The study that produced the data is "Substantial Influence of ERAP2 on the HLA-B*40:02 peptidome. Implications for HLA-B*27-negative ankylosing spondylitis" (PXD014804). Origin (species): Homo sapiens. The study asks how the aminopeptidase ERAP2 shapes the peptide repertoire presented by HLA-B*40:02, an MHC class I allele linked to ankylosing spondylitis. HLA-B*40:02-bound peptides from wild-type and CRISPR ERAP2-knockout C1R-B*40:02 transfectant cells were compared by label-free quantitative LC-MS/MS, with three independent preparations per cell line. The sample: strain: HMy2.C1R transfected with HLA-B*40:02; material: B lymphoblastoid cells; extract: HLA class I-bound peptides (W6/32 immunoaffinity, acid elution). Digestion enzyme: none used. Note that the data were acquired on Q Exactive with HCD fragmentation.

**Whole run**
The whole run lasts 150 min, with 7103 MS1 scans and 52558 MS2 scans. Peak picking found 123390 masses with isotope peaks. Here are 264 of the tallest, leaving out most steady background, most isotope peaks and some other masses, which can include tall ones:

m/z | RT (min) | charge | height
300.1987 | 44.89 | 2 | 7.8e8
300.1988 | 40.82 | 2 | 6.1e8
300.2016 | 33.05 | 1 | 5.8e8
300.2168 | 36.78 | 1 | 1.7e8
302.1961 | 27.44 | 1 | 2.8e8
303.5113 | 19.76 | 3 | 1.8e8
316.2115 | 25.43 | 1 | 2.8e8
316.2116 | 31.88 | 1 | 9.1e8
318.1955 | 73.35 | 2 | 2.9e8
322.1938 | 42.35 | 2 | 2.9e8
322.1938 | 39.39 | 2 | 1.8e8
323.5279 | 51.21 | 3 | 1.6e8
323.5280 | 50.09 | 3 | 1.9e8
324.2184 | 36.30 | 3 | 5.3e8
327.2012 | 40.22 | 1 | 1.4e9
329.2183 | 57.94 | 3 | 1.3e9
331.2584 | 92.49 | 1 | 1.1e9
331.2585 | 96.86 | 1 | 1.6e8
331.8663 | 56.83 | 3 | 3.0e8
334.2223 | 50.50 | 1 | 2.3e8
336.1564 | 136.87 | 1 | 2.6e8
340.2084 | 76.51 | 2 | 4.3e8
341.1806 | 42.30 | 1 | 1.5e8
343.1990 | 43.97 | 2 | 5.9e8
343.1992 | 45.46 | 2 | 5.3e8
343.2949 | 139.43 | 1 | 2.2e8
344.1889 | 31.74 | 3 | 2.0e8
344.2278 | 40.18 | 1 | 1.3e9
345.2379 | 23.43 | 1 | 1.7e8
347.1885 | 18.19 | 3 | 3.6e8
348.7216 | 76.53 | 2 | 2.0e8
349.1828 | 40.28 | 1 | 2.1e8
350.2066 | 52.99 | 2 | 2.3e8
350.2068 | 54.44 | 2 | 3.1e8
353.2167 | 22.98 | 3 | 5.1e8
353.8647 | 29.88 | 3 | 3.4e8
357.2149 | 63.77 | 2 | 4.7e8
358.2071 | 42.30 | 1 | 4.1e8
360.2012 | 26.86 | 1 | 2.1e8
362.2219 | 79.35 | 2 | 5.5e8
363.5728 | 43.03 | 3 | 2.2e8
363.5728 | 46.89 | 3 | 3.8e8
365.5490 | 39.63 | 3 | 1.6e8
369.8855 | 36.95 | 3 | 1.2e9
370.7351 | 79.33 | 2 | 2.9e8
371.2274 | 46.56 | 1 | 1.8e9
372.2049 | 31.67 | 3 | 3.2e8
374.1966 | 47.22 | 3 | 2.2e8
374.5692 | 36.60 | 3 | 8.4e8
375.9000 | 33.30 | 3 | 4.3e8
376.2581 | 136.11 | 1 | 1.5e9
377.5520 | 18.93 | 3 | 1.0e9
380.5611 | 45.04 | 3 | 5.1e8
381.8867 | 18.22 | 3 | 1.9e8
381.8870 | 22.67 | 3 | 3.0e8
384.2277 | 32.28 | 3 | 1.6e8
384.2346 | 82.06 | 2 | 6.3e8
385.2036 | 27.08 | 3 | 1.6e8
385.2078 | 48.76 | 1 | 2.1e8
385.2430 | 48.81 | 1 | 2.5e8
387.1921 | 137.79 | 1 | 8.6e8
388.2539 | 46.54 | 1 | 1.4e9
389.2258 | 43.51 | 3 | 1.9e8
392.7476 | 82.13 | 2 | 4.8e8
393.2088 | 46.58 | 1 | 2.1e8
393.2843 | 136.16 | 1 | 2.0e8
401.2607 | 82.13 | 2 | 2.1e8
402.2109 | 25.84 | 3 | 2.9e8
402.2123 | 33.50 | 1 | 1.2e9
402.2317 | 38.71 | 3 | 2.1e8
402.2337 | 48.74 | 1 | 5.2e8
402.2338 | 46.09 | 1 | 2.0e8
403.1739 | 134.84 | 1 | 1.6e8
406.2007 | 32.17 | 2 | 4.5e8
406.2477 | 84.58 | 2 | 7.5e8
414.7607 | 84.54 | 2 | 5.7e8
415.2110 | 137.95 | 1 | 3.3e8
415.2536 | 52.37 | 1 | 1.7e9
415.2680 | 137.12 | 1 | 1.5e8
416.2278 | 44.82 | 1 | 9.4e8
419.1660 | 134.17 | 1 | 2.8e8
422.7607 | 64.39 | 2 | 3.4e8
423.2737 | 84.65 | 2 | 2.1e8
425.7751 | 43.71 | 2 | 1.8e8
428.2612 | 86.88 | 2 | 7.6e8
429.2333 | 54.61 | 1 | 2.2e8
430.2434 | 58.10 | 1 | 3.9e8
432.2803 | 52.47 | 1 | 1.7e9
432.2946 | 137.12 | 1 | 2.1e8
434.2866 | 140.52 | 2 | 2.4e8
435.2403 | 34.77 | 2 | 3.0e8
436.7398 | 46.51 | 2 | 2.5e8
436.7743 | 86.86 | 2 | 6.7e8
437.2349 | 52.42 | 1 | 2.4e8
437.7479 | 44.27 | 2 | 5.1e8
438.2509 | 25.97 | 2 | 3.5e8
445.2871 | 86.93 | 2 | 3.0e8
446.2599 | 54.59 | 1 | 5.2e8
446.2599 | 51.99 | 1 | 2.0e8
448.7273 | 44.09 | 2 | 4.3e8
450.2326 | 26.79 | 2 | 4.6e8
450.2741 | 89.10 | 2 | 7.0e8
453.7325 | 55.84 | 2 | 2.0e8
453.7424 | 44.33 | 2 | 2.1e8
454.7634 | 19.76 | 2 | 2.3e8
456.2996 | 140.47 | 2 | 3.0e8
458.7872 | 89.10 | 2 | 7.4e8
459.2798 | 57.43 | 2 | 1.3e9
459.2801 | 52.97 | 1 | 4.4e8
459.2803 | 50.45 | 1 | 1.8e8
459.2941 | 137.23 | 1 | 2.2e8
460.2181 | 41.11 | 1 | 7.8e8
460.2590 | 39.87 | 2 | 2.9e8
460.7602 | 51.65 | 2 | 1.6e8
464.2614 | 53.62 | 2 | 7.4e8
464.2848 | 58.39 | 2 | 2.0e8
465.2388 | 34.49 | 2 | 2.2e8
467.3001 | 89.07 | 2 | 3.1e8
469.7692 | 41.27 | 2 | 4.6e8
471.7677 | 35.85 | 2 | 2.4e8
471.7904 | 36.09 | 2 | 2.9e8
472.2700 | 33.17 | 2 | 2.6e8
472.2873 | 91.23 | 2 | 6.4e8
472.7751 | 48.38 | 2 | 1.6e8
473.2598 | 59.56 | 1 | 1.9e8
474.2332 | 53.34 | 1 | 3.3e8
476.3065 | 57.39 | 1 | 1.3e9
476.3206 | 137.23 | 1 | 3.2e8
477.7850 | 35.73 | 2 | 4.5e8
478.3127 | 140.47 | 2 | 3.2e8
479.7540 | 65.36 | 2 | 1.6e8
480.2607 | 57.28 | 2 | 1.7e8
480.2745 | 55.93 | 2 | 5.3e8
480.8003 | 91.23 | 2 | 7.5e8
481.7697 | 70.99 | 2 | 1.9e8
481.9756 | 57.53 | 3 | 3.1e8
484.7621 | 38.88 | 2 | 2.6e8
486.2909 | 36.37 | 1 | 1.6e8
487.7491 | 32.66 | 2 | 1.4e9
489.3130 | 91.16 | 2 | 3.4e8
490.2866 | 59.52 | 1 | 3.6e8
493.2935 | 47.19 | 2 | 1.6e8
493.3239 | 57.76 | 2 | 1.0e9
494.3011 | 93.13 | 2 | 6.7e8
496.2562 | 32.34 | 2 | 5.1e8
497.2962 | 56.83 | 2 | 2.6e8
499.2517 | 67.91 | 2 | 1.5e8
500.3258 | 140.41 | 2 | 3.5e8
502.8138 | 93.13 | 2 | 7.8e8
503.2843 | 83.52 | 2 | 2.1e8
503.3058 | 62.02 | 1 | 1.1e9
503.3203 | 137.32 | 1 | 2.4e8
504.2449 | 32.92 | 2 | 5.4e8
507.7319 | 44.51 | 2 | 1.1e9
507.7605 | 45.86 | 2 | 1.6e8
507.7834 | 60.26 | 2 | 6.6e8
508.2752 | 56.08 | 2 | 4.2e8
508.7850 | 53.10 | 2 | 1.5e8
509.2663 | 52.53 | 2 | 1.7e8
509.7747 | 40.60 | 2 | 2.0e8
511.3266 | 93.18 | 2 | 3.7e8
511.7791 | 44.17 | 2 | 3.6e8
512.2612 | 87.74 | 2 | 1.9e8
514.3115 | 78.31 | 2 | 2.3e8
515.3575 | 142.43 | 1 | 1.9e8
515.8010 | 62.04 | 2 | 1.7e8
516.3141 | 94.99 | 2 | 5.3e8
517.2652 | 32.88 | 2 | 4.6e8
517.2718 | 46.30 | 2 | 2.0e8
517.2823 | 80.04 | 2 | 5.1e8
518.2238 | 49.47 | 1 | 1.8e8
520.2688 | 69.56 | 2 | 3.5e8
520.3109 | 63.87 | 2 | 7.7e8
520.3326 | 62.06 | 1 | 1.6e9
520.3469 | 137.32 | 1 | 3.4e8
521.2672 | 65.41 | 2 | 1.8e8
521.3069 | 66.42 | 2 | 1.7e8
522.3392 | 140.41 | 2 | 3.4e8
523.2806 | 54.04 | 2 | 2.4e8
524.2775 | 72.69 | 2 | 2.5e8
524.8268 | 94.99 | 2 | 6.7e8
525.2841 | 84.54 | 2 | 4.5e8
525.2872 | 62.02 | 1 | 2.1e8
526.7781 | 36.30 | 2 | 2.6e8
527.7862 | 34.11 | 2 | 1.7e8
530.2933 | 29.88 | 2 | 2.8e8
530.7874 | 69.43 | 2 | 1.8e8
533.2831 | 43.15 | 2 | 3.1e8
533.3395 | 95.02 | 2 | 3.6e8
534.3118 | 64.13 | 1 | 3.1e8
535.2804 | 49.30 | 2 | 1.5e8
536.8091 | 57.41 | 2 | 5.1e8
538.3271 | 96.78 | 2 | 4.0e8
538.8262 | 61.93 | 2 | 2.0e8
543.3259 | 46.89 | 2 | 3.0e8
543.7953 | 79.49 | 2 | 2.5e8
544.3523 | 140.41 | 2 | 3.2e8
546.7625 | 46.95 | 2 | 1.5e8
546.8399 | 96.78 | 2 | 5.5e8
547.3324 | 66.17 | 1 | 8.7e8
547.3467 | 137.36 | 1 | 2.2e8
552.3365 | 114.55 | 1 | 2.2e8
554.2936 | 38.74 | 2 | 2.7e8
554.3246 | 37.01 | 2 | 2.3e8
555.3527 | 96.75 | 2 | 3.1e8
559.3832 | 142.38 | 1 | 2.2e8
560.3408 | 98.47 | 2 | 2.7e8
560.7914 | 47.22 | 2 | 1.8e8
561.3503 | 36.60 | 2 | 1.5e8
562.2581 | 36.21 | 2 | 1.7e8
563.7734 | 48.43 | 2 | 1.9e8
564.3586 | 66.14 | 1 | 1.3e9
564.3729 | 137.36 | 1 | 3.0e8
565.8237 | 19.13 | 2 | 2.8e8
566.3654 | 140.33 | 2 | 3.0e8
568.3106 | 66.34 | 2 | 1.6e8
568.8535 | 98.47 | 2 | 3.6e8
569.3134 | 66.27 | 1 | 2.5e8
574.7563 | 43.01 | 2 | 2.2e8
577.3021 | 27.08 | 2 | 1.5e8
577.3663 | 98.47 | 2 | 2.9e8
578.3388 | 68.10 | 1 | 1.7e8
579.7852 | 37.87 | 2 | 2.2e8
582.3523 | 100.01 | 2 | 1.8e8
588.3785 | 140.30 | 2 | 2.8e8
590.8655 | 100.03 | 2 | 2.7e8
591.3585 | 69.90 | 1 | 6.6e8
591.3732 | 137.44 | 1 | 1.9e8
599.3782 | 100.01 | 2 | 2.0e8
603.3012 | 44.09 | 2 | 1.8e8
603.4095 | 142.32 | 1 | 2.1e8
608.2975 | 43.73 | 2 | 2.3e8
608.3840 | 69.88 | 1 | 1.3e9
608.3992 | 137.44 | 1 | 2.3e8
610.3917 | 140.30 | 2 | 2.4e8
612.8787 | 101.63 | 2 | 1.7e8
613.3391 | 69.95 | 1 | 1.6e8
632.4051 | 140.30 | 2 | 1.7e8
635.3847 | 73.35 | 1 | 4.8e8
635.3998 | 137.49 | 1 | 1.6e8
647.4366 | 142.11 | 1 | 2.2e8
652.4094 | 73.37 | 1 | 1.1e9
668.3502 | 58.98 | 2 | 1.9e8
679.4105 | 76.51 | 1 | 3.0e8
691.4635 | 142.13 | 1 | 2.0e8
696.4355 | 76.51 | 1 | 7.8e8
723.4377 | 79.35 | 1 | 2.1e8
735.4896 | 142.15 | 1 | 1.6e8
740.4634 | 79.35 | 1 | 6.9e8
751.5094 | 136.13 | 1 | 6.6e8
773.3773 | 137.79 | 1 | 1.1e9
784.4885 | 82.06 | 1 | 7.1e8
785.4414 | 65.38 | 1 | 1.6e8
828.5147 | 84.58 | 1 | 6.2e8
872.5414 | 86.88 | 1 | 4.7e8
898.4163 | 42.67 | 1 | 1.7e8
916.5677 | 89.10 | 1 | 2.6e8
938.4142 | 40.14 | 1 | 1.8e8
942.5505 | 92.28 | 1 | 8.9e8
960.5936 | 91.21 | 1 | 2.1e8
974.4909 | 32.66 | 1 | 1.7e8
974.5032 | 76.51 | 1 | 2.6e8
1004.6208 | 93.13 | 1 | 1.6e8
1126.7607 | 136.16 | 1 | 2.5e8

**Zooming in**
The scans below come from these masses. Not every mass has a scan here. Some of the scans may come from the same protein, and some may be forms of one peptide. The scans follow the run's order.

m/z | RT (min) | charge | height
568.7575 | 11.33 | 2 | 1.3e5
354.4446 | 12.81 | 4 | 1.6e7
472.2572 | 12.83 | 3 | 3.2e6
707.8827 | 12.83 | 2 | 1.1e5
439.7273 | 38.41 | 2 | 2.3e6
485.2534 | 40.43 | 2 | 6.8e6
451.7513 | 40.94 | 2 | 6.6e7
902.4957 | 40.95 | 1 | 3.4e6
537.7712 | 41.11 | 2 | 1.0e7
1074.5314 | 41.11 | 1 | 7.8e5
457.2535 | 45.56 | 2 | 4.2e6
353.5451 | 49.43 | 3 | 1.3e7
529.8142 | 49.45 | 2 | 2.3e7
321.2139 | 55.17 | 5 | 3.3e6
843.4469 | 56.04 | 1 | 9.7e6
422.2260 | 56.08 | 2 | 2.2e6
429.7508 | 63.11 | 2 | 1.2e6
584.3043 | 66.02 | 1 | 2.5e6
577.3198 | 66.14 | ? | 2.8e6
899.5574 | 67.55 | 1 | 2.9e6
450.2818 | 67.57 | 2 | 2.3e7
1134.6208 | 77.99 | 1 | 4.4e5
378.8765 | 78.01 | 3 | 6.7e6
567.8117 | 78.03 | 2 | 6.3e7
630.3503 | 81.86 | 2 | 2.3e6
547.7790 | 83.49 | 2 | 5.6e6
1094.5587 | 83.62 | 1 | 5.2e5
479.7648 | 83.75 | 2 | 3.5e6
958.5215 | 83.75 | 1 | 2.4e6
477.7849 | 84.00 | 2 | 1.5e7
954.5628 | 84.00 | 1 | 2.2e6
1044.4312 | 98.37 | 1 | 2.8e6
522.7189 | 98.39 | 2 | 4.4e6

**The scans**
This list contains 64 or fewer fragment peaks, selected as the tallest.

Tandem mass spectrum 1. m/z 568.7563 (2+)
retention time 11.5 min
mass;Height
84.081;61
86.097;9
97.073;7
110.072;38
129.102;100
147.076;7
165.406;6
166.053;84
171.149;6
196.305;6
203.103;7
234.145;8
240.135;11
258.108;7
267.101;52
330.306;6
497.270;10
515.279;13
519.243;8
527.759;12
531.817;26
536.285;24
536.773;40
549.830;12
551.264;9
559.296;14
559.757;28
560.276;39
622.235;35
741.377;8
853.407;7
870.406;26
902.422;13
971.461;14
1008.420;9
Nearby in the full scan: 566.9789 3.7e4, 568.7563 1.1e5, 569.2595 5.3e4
Putative peptide: KEKEPEETM(ox) 90%
Protein: Ribonuclease 3 (DROSHA, Q9NRR4)
Identified fragments: 84.081 imm(K-NH3); 166.053 y(1); 203.103 y(2)-CH4SO; 240.135 b(2)-H2O; 267.101 y(2); 497.270 b(4)-H2O; 515.279 b(4); 559.757 prec-H2O++; 622.235 y(5); 741.377 b(6); 853.407 b(7)-NH3; 870.406 b(7); 971.461 b(8); 1008.420 y(8)

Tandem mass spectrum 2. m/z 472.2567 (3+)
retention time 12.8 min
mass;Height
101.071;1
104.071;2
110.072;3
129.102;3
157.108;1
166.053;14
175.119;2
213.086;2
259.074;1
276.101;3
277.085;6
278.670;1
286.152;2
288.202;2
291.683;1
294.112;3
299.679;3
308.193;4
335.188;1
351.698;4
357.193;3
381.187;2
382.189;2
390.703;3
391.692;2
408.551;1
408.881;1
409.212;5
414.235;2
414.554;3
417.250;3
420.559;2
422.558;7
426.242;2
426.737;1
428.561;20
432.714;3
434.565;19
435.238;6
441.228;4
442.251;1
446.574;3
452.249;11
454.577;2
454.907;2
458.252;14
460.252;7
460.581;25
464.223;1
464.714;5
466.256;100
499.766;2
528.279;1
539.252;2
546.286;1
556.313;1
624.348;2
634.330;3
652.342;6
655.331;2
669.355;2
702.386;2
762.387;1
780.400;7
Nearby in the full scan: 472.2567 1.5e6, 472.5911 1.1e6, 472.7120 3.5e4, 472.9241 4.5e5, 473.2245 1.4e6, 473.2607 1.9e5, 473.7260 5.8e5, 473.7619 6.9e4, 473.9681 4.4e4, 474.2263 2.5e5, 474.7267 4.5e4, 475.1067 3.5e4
Putative peptide: RERRDREERL 90%
Protein: Casein kinase I isoform delta (CSNK1D, P48730)
Identified fragments: 286.152 b(2); 288.202 y(2); 299.679 b(4)++; 351.698 y(5)++; 357.193 b(5)++; 409.212 y(6)++; 417.250 y(3); 426.242 b(6)-H2O++; 426.737 b(6)-NH3++; 435.238 b(6)++; 442.251 b(3); 466.256 prec-H2O+++; 499.766 b(7)++; 528.279 y(4)-H2O; 546.286 y(4); 556.313 y(8)-H2O++; 702.386 y(5)
Likely interfering peptide: KDHASIQM(ox), 2+, precursor 473.22. Ions: 166.053 y(1); 294.112 y(2); 381.187 b(3); 539.252 b(5); 652.342 b(6); 780.400 b(7)

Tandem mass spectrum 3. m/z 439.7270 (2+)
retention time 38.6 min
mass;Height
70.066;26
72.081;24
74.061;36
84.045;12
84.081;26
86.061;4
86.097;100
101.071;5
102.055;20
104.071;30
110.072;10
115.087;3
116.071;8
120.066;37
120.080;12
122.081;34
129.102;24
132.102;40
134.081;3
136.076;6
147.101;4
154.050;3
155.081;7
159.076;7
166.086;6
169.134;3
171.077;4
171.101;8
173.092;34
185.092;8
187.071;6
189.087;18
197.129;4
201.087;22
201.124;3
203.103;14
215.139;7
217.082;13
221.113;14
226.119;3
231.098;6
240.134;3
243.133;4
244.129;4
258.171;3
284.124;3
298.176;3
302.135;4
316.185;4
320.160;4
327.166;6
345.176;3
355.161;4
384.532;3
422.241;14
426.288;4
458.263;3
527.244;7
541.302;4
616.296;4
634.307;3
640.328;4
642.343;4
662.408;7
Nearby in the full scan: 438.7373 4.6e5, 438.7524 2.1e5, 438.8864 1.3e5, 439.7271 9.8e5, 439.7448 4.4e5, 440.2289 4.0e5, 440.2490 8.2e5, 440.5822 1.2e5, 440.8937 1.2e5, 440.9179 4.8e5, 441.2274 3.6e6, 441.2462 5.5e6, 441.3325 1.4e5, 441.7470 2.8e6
Putative peptide: not identified

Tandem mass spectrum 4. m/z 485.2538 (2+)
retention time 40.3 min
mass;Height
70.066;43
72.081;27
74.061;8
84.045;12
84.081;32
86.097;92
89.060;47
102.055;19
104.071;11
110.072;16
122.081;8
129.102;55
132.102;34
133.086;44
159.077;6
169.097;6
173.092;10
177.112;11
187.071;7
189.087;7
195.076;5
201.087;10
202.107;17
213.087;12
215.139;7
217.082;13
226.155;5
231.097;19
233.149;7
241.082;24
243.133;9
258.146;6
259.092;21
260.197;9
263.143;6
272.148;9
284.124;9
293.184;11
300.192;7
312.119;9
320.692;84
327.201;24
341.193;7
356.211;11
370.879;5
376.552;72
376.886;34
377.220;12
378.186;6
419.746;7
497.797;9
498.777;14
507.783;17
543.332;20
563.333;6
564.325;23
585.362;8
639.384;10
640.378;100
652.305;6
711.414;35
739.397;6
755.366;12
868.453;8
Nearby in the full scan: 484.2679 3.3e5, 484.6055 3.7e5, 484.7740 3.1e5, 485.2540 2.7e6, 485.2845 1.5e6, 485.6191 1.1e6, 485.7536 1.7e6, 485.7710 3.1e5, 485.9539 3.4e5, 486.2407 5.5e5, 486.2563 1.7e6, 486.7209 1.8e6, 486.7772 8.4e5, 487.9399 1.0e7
Putative peptide: EEAPSRPAL 99%
Protein: Vesicle transport protein SFT2C (SFT2D3, Q587I9)
Identified fragments: 70.066 imm(P); 84.045 imm(E-H2O); 86.097 imm(L/I); 102.055 a(1); 132.102 y(1); 169.097 internal-AP; 173.092 internal-EA-CO; 201.087 internal-EA; 231.097 a(2); 241.082 b(2)-H2O; 259.092 b(2); 300.192 y(3); 312.119 b(3)-H2O; 320.692 y(6)++; 341.193 internal-PSR; 356.211 y(7)++; 640.378 y(6); 652.305 b(6)-H2O; 711.414 y(7)

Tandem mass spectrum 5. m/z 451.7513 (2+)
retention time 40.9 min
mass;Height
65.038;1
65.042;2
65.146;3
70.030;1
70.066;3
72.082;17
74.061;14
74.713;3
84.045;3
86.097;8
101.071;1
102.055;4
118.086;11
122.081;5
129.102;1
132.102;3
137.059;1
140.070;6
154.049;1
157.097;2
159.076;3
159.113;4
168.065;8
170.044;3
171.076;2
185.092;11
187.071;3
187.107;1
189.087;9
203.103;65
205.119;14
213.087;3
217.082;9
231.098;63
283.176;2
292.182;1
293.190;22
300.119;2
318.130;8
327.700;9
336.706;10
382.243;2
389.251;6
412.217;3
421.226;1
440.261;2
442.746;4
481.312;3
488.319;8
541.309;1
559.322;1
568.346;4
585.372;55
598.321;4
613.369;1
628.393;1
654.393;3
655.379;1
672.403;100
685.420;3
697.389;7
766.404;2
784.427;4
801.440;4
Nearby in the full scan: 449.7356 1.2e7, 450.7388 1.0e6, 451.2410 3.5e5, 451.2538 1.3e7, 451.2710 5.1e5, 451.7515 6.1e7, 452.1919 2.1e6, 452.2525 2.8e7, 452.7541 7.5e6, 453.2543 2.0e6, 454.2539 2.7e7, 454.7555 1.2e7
Putative peptide: TESPVRTL 99%
Protein: Peptidyl-prolyl cis-trans isomerase FKBP11 (FKBP11, Q9NYL4)
Identified fragments: 70.066 imm(P); 72.082 imm(V); 74.061 a(1); 84.045 imm(E-H2O); 86.097 imm(L/I); 102.055 imm(E); 132.102 y(1); 157.097 internal-SP-CO; 185.092 internal-SP; 189.087 internal-ES-CO; 203.103 a(2); 213.087 b(2)-H2O; 217.082 internal-ES; 231.098 b(2); 293.190 y(5)++; 300.119 b(3)-H2O; 318.130 b(3); 327.700 y(6)-H2O++; 336.706 y(6)++; 389.251 y(3); 440.261 internal-SPVR; 442.746 prec-H2O++; 488.319 y(4); 568.346 y(5)-NH3; 585.372 y(5); 654.393 y(6)-H2O; 655.379 y(6)-NH3; 672.403 y(6); 784.427 y(7)-NH3; 801.440 y(7)

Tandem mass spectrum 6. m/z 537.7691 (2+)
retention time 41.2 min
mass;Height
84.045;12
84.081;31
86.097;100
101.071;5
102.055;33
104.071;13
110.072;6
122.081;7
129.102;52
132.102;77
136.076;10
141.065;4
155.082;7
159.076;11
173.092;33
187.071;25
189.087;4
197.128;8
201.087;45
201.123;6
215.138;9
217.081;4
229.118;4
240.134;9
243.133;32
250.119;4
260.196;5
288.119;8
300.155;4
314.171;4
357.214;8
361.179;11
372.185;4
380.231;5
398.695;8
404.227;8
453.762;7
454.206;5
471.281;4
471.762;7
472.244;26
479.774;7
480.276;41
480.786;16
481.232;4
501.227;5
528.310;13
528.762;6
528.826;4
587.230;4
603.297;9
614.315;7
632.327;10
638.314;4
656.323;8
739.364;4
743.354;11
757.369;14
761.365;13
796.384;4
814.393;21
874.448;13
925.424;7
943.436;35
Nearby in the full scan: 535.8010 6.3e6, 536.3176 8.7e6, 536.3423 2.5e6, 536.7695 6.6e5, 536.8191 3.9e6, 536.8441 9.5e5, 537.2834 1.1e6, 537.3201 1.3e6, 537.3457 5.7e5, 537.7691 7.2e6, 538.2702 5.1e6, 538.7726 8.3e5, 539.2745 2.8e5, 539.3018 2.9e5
Putative peptide: KEVDPSTGEL 99%
Protein: Sequestosome-1 (SQSTM1, Q13501)
Identified fragments: 84.045 imm(E-H2O); 84.081 imm(K-NH3); 86.097 imm(L/I); 102.055 imm(E); 132.102 y(1); 141.065 internal-TG-H2O; 159.076 internal-TG; 187.071 internal-GE; 189.087 internal-ST; 201.123 internal-EV-CO; 229.118 internal-EV; 240.134 b(2)-H2O; 243.133 y(2)-H2O; 288.119 internal-TGE; 300.155 y(3)-H2O; 357.214 b(3); 398.695 b(8)-H2O++; 472.244 b(4); 528.762 prec-H2O++; 603.297 y(6); 638.314 b(6)-H2O; 656.323 b(6); 739.364 b(7)-H2O; 757.369 b(7); 796.384 b(8)-H2O; 814.393 b(8); 925.424 b(9)-H2O; 943.436 b(9)

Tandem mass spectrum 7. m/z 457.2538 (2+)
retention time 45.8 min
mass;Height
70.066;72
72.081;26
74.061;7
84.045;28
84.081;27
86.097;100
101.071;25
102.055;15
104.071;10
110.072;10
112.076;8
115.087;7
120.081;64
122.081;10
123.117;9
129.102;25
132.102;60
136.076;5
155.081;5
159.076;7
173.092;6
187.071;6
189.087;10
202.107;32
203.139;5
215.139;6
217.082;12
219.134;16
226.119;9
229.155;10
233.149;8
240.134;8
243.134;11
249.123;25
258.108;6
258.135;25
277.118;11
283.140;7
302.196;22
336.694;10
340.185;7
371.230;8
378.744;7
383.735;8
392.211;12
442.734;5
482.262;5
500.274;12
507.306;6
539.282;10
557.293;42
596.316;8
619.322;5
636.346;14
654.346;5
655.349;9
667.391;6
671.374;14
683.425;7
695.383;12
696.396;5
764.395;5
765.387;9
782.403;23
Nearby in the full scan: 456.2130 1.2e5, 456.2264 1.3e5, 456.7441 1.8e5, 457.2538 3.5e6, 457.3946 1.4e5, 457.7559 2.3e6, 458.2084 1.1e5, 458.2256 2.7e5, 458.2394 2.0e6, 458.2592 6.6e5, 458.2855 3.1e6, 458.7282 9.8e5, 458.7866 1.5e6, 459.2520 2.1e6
Putative peptide: KELEGPQI 98%
Protein: ADP-ribosylation factor-binding protein GGA3 (GGA3, Q9NZ52)
Identified fragments: 70.066 imm(P); 84.045 imm(E-H2O); 84.081 imm(K-NH3); 86.097 imm(L/I); 101.071 imm(Q); 102.055 imm(E); 132.102 y(1); 240.134 b(2)-H2O; 243.134 y(2)-NH3; 283.140 internal-GPQ; 340.185 y(3)-NH3; 371.230 b(3); 482.262 b(4)-H2O; 500.274 b(4); 539.282 b(5)-H2O; 557.293 b(5); 654.346 b(6); 764.395 b(7)-H2O; 782.403 b(7)

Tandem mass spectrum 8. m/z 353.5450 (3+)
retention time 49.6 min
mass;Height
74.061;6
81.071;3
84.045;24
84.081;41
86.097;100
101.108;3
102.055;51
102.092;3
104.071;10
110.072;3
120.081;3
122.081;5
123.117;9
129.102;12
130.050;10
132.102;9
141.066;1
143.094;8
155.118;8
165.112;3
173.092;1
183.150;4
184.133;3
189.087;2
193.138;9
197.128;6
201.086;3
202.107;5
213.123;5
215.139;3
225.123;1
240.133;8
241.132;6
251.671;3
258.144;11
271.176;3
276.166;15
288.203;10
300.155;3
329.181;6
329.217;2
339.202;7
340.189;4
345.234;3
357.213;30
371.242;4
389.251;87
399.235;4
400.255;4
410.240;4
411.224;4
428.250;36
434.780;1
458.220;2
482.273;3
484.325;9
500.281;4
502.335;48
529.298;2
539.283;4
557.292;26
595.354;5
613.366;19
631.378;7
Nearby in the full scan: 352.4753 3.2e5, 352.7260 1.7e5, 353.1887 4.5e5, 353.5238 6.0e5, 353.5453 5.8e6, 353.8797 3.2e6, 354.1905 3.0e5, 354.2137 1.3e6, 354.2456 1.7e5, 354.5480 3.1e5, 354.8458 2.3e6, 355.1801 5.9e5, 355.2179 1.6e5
Putative peptide: KEVAELTRL 99%
Protein: Spectrin beta chain, non-erythrocytic 1 (SPTBN1, Q01082)
Identified fragments: 74.061 imm(T); 84.045 imm(E-H2O); 84.081 imm(K-NH3); 86.097 imm(L/I); 101.108 a(1); 102.055 imm(E); 132.102 y(1); 173.092 internal-AE-CO; 197.128 internal-LT-H2O; 201.086 internal-AE; 215.139 internal-LT; 240.133 b(2)-H2O; 251.671 y(4)++; 258.144 b(2); 271.176 y(2)-NH3; 288.203 y(2); 300.155 internal-EVA; 329.217 a(3); 339.202 b(3)-H2O; 340.189 b(3)-NH3; 357.213 b(3); 371.242 y(3)-H2O; 389.251 y(3); 400.255 a(4); 410.240 b(4)-H2O; 411.224 b(4)-NH3; 428.250 b(4); 484.325 y(4)-H2O; 500.281 internal-ELTR; 502.335 y(4); 529.298 a(5); 539.283 b(5)-H2O; 557.292 b(5); 613.366 y(5)-H2O; 631.378 y(5)

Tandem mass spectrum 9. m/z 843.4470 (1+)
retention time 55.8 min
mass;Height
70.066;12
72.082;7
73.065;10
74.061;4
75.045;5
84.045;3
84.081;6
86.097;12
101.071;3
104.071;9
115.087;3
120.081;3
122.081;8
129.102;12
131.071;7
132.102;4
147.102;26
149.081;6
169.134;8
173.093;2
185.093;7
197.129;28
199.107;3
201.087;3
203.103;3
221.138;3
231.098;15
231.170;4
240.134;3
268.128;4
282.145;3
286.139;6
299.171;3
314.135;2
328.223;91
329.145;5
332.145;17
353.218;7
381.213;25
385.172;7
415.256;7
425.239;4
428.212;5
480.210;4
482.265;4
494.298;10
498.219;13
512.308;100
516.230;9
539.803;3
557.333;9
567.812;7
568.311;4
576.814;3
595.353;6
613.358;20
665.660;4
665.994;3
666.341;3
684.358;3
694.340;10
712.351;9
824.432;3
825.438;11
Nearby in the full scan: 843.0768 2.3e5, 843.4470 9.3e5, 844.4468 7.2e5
Putative peptide: TETPSPVL 99%
Protein: Cdc42 effector protein 3 (CDC42EP3, Q9UKI2)
Identified fragments: 70.066 imm(P); 72.082 imm(V); 74.061 a(1); 84.045 imm(E-H2O); 86.097 imm(L/I); 132.102 y(1); 169.134 internal-PV-CO; 185.093 internal-PS; 197.129 internal-PV; 199.107 internal-TP; 203.103 a(2); 231.098 b(2); 231.170 y(2); 268.128 internal-TPS-H2O; 282.145 internal-PSP; 286.139 internal-TPS; 328.223 y(3); 332.145 b(3); 381.213 internal-PSPV; 415.256 y(4); 494.298 y(5)-H2O; 498.219 b(5)-H2O; 512.308 y(5); 516.230 b(5); 613.358 y(6); 684.358 a(7); 694.340 b(7)-H2O; 712.351 b(7); 825.438 prec-H2O

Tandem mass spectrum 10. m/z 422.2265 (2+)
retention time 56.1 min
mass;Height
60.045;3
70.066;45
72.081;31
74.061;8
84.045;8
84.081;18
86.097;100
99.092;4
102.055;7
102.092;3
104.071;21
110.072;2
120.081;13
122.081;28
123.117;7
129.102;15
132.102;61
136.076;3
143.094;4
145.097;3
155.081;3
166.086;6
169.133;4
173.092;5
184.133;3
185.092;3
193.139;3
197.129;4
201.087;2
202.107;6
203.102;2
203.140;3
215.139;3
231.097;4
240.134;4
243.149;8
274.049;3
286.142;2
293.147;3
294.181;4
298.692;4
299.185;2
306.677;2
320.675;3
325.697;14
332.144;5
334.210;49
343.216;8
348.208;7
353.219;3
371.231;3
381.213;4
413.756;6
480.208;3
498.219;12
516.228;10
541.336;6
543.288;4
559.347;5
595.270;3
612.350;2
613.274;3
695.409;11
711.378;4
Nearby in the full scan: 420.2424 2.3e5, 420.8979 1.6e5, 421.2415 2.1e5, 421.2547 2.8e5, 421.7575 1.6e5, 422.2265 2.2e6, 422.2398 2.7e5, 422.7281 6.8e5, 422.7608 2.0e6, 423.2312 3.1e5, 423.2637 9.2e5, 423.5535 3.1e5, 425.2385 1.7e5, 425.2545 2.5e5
The same neutral mass as scan 9, at another charge and at about the same time. Shared peaks include scan 9's b(2), b(3), b(5) and y(1).
Putative peptide: TETPSPVL 95%
Protein: Cdc42 effector protein 3 (CDC42EP3, Q9UKI2)
Identified fragments: 60.045 imm(S); 70.066 imm(P); 72.081 imm(V); 74.061 a(1); 84.045 imm(E-H2O); 86.097 imm(L/I); 102.055 imm(E); 132.102 y(1); 169.133 internal-PV-CO; 185.092 internal-PS; 197.129 internal-PV; 203.102 a(2); 231.097 b(2); 332.144 b(3); 381.213 internal-PSPV; 498.219 b(5)-H2O; 516.228 b(5); 595.270 b(6)-H2O; 613.274 b(6)

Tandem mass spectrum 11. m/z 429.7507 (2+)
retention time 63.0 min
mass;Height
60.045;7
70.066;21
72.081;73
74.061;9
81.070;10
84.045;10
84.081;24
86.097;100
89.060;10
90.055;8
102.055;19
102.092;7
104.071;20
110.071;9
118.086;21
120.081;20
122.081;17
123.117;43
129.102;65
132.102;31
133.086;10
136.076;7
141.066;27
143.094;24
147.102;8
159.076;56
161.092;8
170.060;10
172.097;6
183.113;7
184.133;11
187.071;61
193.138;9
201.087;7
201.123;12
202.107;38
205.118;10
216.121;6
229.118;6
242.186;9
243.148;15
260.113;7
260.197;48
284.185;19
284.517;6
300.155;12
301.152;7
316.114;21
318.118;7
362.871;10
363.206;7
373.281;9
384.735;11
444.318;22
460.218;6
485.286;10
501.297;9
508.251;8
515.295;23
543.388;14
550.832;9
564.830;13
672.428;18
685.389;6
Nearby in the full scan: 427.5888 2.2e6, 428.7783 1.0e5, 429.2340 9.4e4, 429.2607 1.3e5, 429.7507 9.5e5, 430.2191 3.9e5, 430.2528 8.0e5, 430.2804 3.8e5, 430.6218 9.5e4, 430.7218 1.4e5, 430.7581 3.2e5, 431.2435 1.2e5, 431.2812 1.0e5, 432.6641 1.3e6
Putative peptide: GEEVAIKL 99%
Protein: Casein kinase I isoform delta (CSNK1D, P48730) (or a close relative)
Identified fragments: 72.081 imm(V); 84.045 imm(E-H2O); 84.081 imm(K-NH3); 86.097 imm(L/I); 102.055 imm(E); 132.102 y(1); 159.076 a(2); 187.071 b(2); 242.186 y(2)-H2O; 260.197 y(2); 300.155 internal-EVA; 316.114 b(3); 373.281 y(3); 444.318 y(4); 543.388 y(5); 672.428 y(6)

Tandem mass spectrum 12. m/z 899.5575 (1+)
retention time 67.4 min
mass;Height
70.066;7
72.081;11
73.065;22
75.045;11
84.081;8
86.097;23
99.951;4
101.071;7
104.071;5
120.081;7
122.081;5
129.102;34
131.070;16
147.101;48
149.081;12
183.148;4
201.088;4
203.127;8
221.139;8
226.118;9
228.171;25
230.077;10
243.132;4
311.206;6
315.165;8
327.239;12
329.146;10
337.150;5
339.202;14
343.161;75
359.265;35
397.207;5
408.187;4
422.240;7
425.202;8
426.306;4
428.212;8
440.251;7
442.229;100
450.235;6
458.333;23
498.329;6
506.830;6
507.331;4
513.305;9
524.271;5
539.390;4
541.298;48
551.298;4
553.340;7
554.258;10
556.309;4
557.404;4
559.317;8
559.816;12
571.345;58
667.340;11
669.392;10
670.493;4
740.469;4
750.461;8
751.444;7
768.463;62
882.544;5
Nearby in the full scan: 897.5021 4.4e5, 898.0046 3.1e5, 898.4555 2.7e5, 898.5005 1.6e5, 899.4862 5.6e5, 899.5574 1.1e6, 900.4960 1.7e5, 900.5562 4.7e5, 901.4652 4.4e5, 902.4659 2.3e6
Putative peptide: NDIVVKVL 99%
Protein: Scaffold protein ILK (ILK, Q13418)
Identified fragments: 72.081 imm(V); 84.081 imm(K-NH3); 86.097 imm(L/I); 228.171 internal-VK; 230.077 b(2); 315.165 a(3); 327.239 internal-VVK; 343.161 b(3); 359.265 y(3); 425.202 b(4)-NH3; 426.306 internal-VVKV; 442.229 b(4); 458.333 y(4); 513.305 a(5); 524.271 b(5)-NH3; 541.298 b(5); 557.404 y(5); 669.392 b(6); 670.493 y(6); 740.469 a(7); 768.463 b(7)

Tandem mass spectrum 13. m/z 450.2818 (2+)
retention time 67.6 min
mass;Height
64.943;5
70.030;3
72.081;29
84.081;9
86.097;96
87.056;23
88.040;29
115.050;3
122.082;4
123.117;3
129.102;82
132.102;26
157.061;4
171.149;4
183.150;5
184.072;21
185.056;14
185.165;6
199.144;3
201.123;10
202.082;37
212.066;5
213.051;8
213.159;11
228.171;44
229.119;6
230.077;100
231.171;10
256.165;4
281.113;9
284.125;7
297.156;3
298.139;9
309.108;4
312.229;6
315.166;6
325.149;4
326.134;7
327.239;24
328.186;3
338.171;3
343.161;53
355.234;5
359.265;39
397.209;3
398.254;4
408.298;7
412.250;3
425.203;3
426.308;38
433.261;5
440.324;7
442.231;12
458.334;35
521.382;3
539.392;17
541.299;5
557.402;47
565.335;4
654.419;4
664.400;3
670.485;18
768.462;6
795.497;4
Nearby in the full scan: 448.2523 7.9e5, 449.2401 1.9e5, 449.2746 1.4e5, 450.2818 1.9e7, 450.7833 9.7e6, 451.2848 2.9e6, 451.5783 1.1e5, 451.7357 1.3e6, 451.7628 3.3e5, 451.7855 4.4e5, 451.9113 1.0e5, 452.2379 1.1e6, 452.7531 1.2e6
Same neutral mass as scan 12, at another charge and at about the same time. The peaks in common include that scan's b(3), b(4), b(5), b(7), y(3), y(4), y(5) and y(6).
Putative peptide: NDIVVKVL 99%
Protein: Scaffold protein ILK (ILK, Q13418)
Identified fragments: 72.081 imm(V); 84.081 imm(K-NH3); 86.097 imm(L/I); 87.056 a(1); 88.040 imm(D); 132.102 y(1); 171.149 internal-VV-CO; 199.144 internal-VV; 201.123 internal-DI-CO; 202.082 a(2); 212.066 b(2)-H2O; 213.051 b(2)-NH3; 213.159 y(2)-H2O; 228.171 internal-VK; 229.119 internal-DI; 230.077 b(2); 231.171 y(2); 312.229 internal-IVV; 315.166 a(3); 325.149 b(3)-H2O; 326.134 b(3)-NH3; 327.239 internal-VVK; 328.186 internal-DIV; 343.161 b(3); 359.265 y(3); 425.203 b(4)-NH3; 426.308 internal-VVKV; 440.324 y(4)-H2O; 442.231 b(4); 458.334 y(4); 541.299 b(5); 557.402 y(5); 670.485 y(6); 768.462 b(7)

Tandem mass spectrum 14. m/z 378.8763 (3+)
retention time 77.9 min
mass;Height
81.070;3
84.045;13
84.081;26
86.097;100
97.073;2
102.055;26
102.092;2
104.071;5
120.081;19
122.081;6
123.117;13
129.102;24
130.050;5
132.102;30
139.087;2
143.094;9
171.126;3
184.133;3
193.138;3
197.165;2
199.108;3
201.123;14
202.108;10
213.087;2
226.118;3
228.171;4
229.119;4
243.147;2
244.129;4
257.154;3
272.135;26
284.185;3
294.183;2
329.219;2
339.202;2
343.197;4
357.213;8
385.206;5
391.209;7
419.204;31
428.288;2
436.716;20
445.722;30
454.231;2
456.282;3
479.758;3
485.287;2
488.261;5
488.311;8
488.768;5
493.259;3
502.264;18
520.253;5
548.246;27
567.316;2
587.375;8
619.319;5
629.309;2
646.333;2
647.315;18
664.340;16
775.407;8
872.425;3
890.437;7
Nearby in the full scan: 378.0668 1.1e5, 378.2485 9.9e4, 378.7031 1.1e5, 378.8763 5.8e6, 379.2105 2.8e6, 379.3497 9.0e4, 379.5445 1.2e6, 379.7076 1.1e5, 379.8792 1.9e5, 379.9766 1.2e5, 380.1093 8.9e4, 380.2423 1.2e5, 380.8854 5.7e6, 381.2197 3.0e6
Putative peptide: RDFEVKDLL 99%
Protein: Cyclin-G1 (CCNG1, P51959)
Identified fragments: 84.045 imm(E-H2O); 84.081 imm(K-NH3); 86.097 imm(L/I); 102.055 imm(E); 120.081 imm(F); 132.102 y(1); 201.123 internal-EV-CO; 228.171 internal-VK; 229.119 internal-EV; 244.129 internal-KD; 272.135 b(2); 339.202 internal-EVK-H2O; 343.197 internal-VKD; 357.213 internal-EVK; 391.209 a(3); 419.204 b(3); 436.716 b(7)-H2O++; 445.722 b(7)++; 456.282 internal-VKDL; 488.311 y(4); 493.259 b(8)-H2O++; 502.264 b(8)++; 520.253 a(4); 548.246 b(4); 587.375 y(5); 619.319 a(5); 629.309 b(5)-H2O; 647.315 b(5); 775.407 b(6); 872.425 b(7)-H2O; 890.437 b(7)

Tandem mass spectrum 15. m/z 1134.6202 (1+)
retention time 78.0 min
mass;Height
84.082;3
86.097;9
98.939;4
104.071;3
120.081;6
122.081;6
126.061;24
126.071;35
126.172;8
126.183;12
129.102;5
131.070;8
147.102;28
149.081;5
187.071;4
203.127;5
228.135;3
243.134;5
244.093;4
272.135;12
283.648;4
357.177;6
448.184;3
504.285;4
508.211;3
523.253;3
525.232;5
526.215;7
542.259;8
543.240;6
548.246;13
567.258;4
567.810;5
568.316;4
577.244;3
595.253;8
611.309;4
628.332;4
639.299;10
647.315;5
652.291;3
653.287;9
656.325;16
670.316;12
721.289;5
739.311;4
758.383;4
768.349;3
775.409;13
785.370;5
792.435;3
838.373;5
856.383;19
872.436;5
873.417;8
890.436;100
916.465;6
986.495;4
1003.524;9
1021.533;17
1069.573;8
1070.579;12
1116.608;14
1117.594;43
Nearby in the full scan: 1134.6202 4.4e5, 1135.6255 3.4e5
The same neutral mass as scan 14, at another charge and at about the same time. Shared peaks include scan 14's b(2), b(4), b(5), b(6) and b(7).
Putative peptide: RDFEVKDLL 98%
Protein: Cyclin-G1 (CCNG1, P51959)
Identified fragments: 84.082 imm(K-NH3); 86.097 imm(L/I); 120.081 imm(F); 272.135 b(2); 504.285 internal-FEVK; 548.246 b(4); 647.315 b(5); 758.383 b(6)-NH3; 775.409 b(6); 873.417 b(7)-NH3; 890.436 b(7); 986.495 b(8)-NH3; 1003.524 b(8); 1116.608 prec-H2O; 1117.594 prec-NH3

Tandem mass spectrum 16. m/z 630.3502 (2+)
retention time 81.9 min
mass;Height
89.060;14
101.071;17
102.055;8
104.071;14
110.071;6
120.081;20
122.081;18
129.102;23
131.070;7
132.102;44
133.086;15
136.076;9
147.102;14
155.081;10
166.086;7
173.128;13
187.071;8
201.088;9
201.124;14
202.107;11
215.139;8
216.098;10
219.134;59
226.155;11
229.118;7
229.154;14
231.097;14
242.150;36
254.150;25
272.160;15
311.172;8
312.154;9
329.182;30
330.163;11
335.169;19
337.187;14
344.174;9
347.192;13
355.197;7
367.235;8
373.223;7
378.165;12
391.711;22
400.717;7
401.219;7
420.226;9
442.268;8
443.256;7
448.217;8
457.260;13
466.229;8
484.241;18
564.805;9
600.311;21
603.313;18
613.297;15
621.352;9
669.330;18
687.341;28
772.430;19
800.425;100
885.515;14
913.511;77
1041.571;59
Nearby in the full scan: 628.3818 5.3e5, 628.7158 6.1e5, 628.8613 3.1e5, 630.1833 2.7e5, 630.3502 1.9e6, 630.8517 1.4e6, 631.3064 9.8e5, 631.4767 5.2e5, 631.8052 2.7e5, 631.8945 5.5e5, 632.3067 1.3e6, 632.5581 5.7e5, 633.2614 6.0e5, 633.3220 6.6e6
Putative peptide: RESQVSILQSL 99%
Protein: Origin recognition complex subunit 5 (ORC5, O43913)
Identified fragments: 101.071 imm(Q); 102.055 imm(E); 132.102 y(1); 201.124 y(2)-H2O; 216.098 internal-SQ; 219.134 y(2); 242.150 internal-LQ; 329.182 y(3)-H2O; 330.163 y(3)-NH3; 335.169 b(6)-H2O++; 344.174 b(6)++; 347.192 y(3); 391.711 b(7)-H2O++; 400.717 b(7)++; 442.268 y(4)-H2O; 457.260 b(8)++; 564.805 b(10)++; 600.311 b(5); 621.352 prec-H2O++; 669.330 b(6)-H2O; 687.341 b(6); 772.430 a(7); 800.425 b(7); 885.515 a(8); 913.511 b(8); 1041.571 b(9)

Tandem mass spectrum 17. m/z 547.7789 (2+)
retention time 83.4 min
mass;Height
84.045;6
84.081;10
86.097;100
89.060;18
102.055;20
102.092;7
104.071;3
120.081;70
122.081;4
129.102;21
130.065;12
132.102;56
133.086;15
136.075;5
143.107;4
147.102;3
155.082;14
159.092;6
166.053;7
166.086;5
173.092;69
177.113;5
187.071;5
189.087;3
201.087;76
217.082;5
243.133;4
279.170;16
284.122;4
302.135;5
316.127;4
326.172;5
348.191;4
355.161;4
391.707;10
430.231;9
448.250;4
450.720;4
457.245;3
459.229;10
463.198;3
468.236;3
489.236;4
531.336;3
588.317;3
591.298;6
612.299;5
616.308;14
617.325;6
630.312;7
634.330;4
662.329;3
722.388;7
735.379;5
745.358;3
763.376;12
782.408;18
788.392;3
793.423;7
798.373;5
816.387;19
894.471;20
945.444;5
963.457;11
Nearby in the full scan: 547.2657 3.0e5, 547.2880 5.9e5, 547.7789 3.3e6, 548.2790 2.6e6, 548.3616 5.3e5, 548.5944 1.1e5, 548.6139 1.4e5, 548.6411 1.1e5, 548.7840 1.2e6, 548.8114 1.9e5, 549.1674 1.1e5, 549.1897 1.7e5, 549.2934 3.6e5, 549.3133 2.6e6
Putative peptide: AETAKEWFL 99%
Protein: Glucose-6-phosphate isomerase (GPI, P06744)
Identified fragments: 84.045 imm(E-H2O); 84.081 imm(K-NH3); 86.097 imm(L/I); 102.055 imm(E); 120.081 imm(F); 132.102 y(1); 159.092 imm(W); 173.092 a(2); 201.087 b(2); 279.170 y(2); 284.122 b(3)-H2O; 302.135 b(3); 316.127 internal-EW; 355.161 b(4)-H2O; 430.231 internal-ETAK; 463.198 internal-EWF; 612.299 b(6)-H2O; 630.312 b(6); 722.388 y(5); 788.392 a(7); 793.423 y(6); 798.373 b(7)-H2O; 816.387 b(7); 894.471 y(7); 945.444 b(8)-H2O; 963.457 b(8)

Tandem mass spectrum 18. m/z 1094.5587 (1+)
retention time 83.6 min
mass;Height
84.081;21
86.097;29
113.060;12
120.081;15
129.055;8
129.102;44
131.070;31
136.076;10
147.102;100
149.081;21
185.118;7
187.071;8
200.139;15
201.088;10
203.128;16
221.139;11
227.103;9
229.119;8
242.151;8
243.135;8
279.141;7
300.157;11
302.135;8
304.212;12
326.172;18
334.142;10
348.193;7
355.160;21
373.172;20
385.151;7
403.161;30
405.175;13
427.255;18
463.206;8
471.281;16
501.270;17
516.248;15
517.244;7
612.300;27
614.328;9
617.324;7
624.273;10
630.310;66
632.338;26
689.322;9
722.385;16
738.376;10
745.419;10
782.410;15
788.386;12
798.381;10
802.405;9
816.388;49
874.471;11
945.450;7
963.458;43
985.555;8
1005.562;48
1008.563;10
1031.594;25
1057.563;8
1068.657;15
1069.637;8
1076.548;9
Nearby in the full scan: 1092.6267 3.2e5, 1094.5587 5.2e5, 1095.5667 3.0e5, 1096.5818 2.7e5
The same neutral mass as scan 17, at another charge and at about the same time. Recurring here: scan 17's b(2), b(3), b(6), b(7), b(8) and y(5).
Putative peptide: AETAKEWFL 90%
Protein: Glucose-6-phosphate isomerase (GPI, P06744)
Identified fragments: 84.081 imm(K-NH3); 86.097 imm(L/I); 120.081 imm(F); 201.088 b(2); 302.135 b(3); 355.160 b(4)-H2O; 373.172 b(4); 501.270 b(5); 612.300 b(6)-H2O; 630.310 b(6); 722.385 y(5); 798.381 b(7)-H2O; 816.388 b(7); 945.450 b(8)-H2O; 963.458 b(8); 1076.548 prec-H2O

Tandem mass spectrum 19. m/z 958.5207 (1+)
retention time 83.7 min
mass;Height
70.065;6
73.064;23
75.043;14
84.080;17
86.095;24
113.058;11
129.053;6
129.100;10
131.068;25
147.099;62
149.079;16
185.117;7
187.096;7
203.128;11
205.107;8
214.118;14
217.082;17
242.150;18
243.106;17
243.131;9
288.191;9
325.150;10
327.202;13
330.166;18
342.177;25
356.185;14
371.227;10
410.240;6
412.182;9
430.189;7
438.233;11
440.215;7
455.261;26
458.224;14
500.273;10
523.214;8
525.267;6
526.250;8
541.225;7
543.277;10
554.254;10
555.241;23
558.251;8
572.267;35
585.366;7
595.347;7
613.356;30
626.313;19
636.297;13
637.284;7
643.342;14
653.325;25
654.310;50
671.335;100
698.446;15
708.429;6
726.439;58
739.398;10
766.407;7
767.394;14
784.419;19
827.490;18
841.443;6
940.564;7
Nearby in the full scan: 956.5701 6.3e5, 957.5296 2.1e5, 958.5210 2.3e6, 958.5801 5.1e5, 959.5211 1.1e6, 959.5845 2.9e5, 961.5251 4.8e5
Putative peptide: SEIQNVLGV 99%
Protein: Shugoshin 2 (SGO2, Q562F6)
Identified fragments: 86.095 imm(L/I); 217.082 b(2); 288.191 y(3); 327.202 internal-NVL; 330.166 b(3); 342.177 internal-QNV; 440.215 b(4)-H2O; 455.261 internal-IQNV; 458.224 b(4); 554.254 b(5)-H2O; 555.241 b(5)-NH3; 572.267 b(5); 643.342 a(6); 653.325 b(6)-H2O; 654.310 b(6)-NH3; 671.335 b(6); 766.407 b(7)-H2O; 767.394 b(7)-NH3; 784.419 b(7); 841.443 b(8)
Likely interfering peptide: GEQPITLSI, 1+, precursor 957.53. Ions: 412.182 b(4); 525.267 b(5); 626.313 b(6); 739.398 b(7)

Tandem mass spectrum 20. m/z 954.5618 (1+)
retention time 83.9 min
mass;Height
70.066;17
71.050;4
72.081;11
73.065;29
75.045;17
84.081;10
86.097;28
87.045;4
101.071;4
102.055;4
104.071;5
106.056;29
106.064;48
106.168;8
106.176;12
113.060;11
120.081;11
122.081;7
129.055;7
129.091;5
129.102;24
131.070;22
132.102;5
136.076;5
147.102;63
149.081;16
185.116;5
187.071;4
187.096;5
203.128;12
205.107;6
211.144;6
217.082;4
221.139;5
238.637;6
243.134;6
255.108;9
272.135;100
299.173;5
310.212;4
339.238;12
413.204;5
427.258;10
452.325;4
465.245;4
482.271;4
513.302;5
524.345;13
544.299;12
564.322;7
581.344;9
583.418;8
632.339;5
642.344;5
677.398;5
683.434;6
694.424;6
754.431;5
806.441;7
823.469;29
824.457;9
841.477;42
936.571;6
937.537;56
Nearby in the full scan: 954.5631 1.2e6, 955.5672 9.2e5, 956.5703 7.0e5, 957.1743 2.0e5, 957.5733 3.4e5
Putative peptide: RDPLVIEL 95%
Protein: Peptidyl-prolyl cis-trans isomerase FKBP11 (FKBP11, Q9NYL4)
Identified fragments: 70.066 imm(P); 72.081 imm(V); 86.097 imm(L/I); 102.055 imm(E); 132.102 y(1); 243.134 y(2)-H2O; 272.135 b(2); 310.212 internal-PLV; 465.245 b(4)-NH3; 482.271 b(4); 581.344 b(5); 677.398 b(6)-NH3; 683.434 y(6); 694.424 b(6); 806.441 b(7)-NH3; 823.469 b(7); 937.537 prec-NH3

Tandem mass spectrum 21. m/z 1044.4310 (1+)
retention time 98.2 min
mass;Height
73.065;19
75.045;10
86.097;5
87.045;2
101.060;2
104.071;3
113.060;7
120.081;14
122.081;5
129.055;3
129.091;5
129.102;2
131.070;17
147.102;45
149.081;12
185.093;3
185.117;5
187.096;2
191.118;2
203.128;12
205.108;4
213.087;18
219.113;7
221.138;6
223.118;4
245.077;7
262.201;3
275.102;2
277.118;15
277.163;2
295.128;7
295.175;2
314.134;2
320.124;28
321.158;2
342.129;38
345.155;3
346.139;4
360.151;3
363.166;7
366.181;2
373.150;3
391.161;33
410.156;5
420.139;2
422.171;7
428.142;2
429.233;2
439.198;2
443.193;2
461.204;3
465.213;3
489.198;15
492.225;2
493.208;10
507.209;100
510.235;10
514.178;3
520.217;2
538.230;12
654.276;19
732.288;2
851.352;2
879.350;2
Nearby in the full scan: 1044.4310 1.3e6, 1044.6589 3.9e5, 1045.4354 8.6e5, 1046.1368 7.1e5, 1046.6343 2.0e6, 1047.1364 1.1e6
Putative peptide: GDFAFPDEF 99%
Protein: PDZ domain-containing protein GIPC1 (GIPC1, O14908) (or a close relative)
Identified fragments: 120.081 imm(F); 185.093 internal-PD-CO; 191.118 internal-FA-CO; 213.087 internal-PD; 219.113 internal-FA; 245.077 internal-DE; 277.118 y(2)-H2O; 295.128 y(2); 320.124 b(3); 342.129 internal-PDE; 363.166 a(4); 366.181 internal-FAF; 373.150 b(4)-H2O; 391.161 b(4); 410.156 y(3); 489.198 y(4)-H2O; 507.209 y(4); 510.235 a(5); 520.217 b(5)-H2O; 538.230 b(5); 654.276 y(5); 851.352 a(8); 879.350 b(8)

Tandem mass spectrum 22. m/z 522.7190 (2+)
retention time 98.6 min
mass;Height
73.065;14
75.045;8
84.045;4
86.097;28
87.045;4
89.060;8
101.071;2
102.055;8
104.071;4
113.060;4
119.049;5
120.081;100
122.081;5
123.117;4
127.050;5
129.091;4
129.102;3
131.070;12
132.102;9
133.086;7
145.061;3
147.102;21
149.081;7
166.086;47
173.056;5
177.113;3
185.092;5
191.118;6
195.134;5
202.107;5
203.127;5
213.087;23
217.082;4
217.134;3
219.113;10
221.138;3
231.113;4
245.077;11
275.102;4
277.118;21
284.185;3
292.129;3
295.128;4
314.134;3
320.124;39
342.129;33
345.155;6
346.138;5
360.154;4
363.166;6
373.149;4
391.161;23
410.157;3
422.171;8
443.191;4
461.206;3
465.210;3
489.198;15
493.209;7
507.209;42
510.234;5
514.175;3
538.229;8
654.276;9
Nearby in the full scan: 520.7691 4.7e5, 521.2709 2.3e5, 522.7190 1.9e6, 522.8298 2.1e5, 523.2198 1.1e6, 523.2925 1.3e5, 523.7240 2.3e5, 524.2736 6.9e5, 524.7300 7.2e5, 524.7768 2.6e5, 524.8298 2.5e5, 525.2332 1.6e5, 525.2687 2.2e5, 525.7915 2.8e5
The same neutral mass as scan 21, at another charge and at about the same time. Shared peaks include scan 21's b(3), b(4), b(5), y(2), y(3), y(4) and y(5).
Putative peptide: GDFAFPDEF 99%
Protein: PDZ domain-containing protein GIPC1 (GIPC1, O14908) (or a close relative)
Identified fragments: 84.045 imm(E-H2O); 102.055 imm(E); 120.081 imm(F); 145.061 a(2); 166.086 y(1); 173.056 b(2); 185.092 internal-PD-CO; 191.118 internal-FA-CO; 213.087 internal-PD; 217.082 internal-DE-CO; 219.113 internal-FA; 245.077 internal-DE; 277.118 y(2)-H2O; 292.129 a(3); 295.128 y(2); 320.124 b(3); 342.129 internal-PDE; 360.154 internal-FPD; 363.166 a(4); 373.149 b(4)-H2O; 391.161 b(4); 410.157 y(3); 489.198 y(4)-H2O; 507.209 y(4); 510.234 a(5); 538.229 b(5); 654.276 y(5)

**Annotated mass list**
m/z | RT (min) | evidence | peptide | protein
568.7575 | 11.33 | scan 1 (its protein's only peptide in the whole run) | KEKEPEETM(ox) | DROSHA (rests on one peptide)
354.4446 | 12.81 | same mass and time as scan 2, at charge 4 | RERRDREERL | CSNK1D
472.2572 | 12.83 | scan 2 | RERRDREERL | CSNK1D
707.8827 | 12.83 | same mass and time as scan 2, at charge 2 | RERRDREERL | CSNK1D
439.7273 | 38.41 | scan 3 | unknown | -
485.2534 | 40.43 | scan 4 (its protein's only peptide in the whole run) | EEAPSRPAL | SFT2D3 (rests on one peptide)
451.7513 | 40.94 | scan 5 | TESPVRTL | FKBP11
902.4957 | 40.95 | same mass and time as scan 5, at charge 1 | TESPVRTL | FKBP11
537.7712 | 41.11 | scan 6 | KEVDPSTGEL | SQSTM1
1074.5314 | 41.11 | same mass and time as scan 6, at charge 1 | KEVDPSTGEL | SQSTM1
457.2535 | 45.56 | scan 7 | KELEGPQI | GGA3
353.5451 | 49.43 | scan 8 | KEVAELTRL | SPTBN1
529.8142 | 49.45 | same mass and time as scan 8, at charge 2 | KEVAELTRL | SPTBN1
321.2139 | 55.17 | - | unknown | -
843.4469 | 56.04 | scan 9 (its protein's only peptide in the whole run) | TETPSPVL | CDC42EP3 (rests on one peptide)
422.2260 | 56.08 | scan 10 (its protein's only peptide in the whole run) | TETPSPVL | CDC42EP3 (rests on one peptide)
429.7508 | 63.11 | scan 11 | GEEVAIKL | CSNK1D (or a close relative)
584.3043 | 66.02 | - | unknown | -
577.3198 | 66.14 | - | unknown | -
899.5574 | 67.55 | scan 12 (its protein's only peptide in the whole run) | NDIVVKVL | ILK (rests on one peptide)
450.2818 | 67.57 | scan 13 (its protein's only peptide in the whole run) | NDIVVKVL | ILK (rests on one peptide)
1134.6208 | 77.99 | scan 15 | RDFEVKDLL | CCNG1
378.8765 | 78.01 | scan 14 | RDFEVKDLL | CCNG1
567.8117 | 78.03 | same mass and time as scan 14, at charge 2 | RDFEVKDLL | CCNG1
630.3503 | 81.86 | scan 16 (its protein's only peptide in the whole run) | RESQVSILQSL | ORC5 (rests on one peptide)
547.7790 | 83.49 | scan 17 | AETAKEWFL | GPI
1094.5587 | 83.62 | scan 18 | AETAKEWFL | GPI
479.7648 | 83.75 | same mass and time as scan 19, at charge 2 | SEIQNVLGV | SGO2
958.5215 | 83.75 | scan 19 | SEIQNVLGV | SGO2
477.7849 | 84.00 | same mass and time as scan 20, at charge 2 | RDPLVIEL | FKBP11
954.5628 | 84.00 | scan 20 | RDPLVIEL | FKBP11
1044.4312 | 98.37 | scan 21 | GDFAFPDEF | GIPC1 (or a close relative)
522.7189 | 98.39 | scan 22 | GDFAFPDEF | GIPC1 (or a close relative)

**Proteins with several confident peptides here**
- Scans 2 and 11: 2 peptides of Casein kinase I isoform delta (CSNK1D, P48730). These scans cover residues 32-39 and 306-315 of its 415 residues. 1 of the peptides could also come from a close relative.
- Scans 5 and 20: 2 peptides of Peptidyl-prolyl cis-trans isomerase FKBP11 (FKBP11, Q9NYL4). These scans cover residues 31-38 and 80-87 of its 201 residues.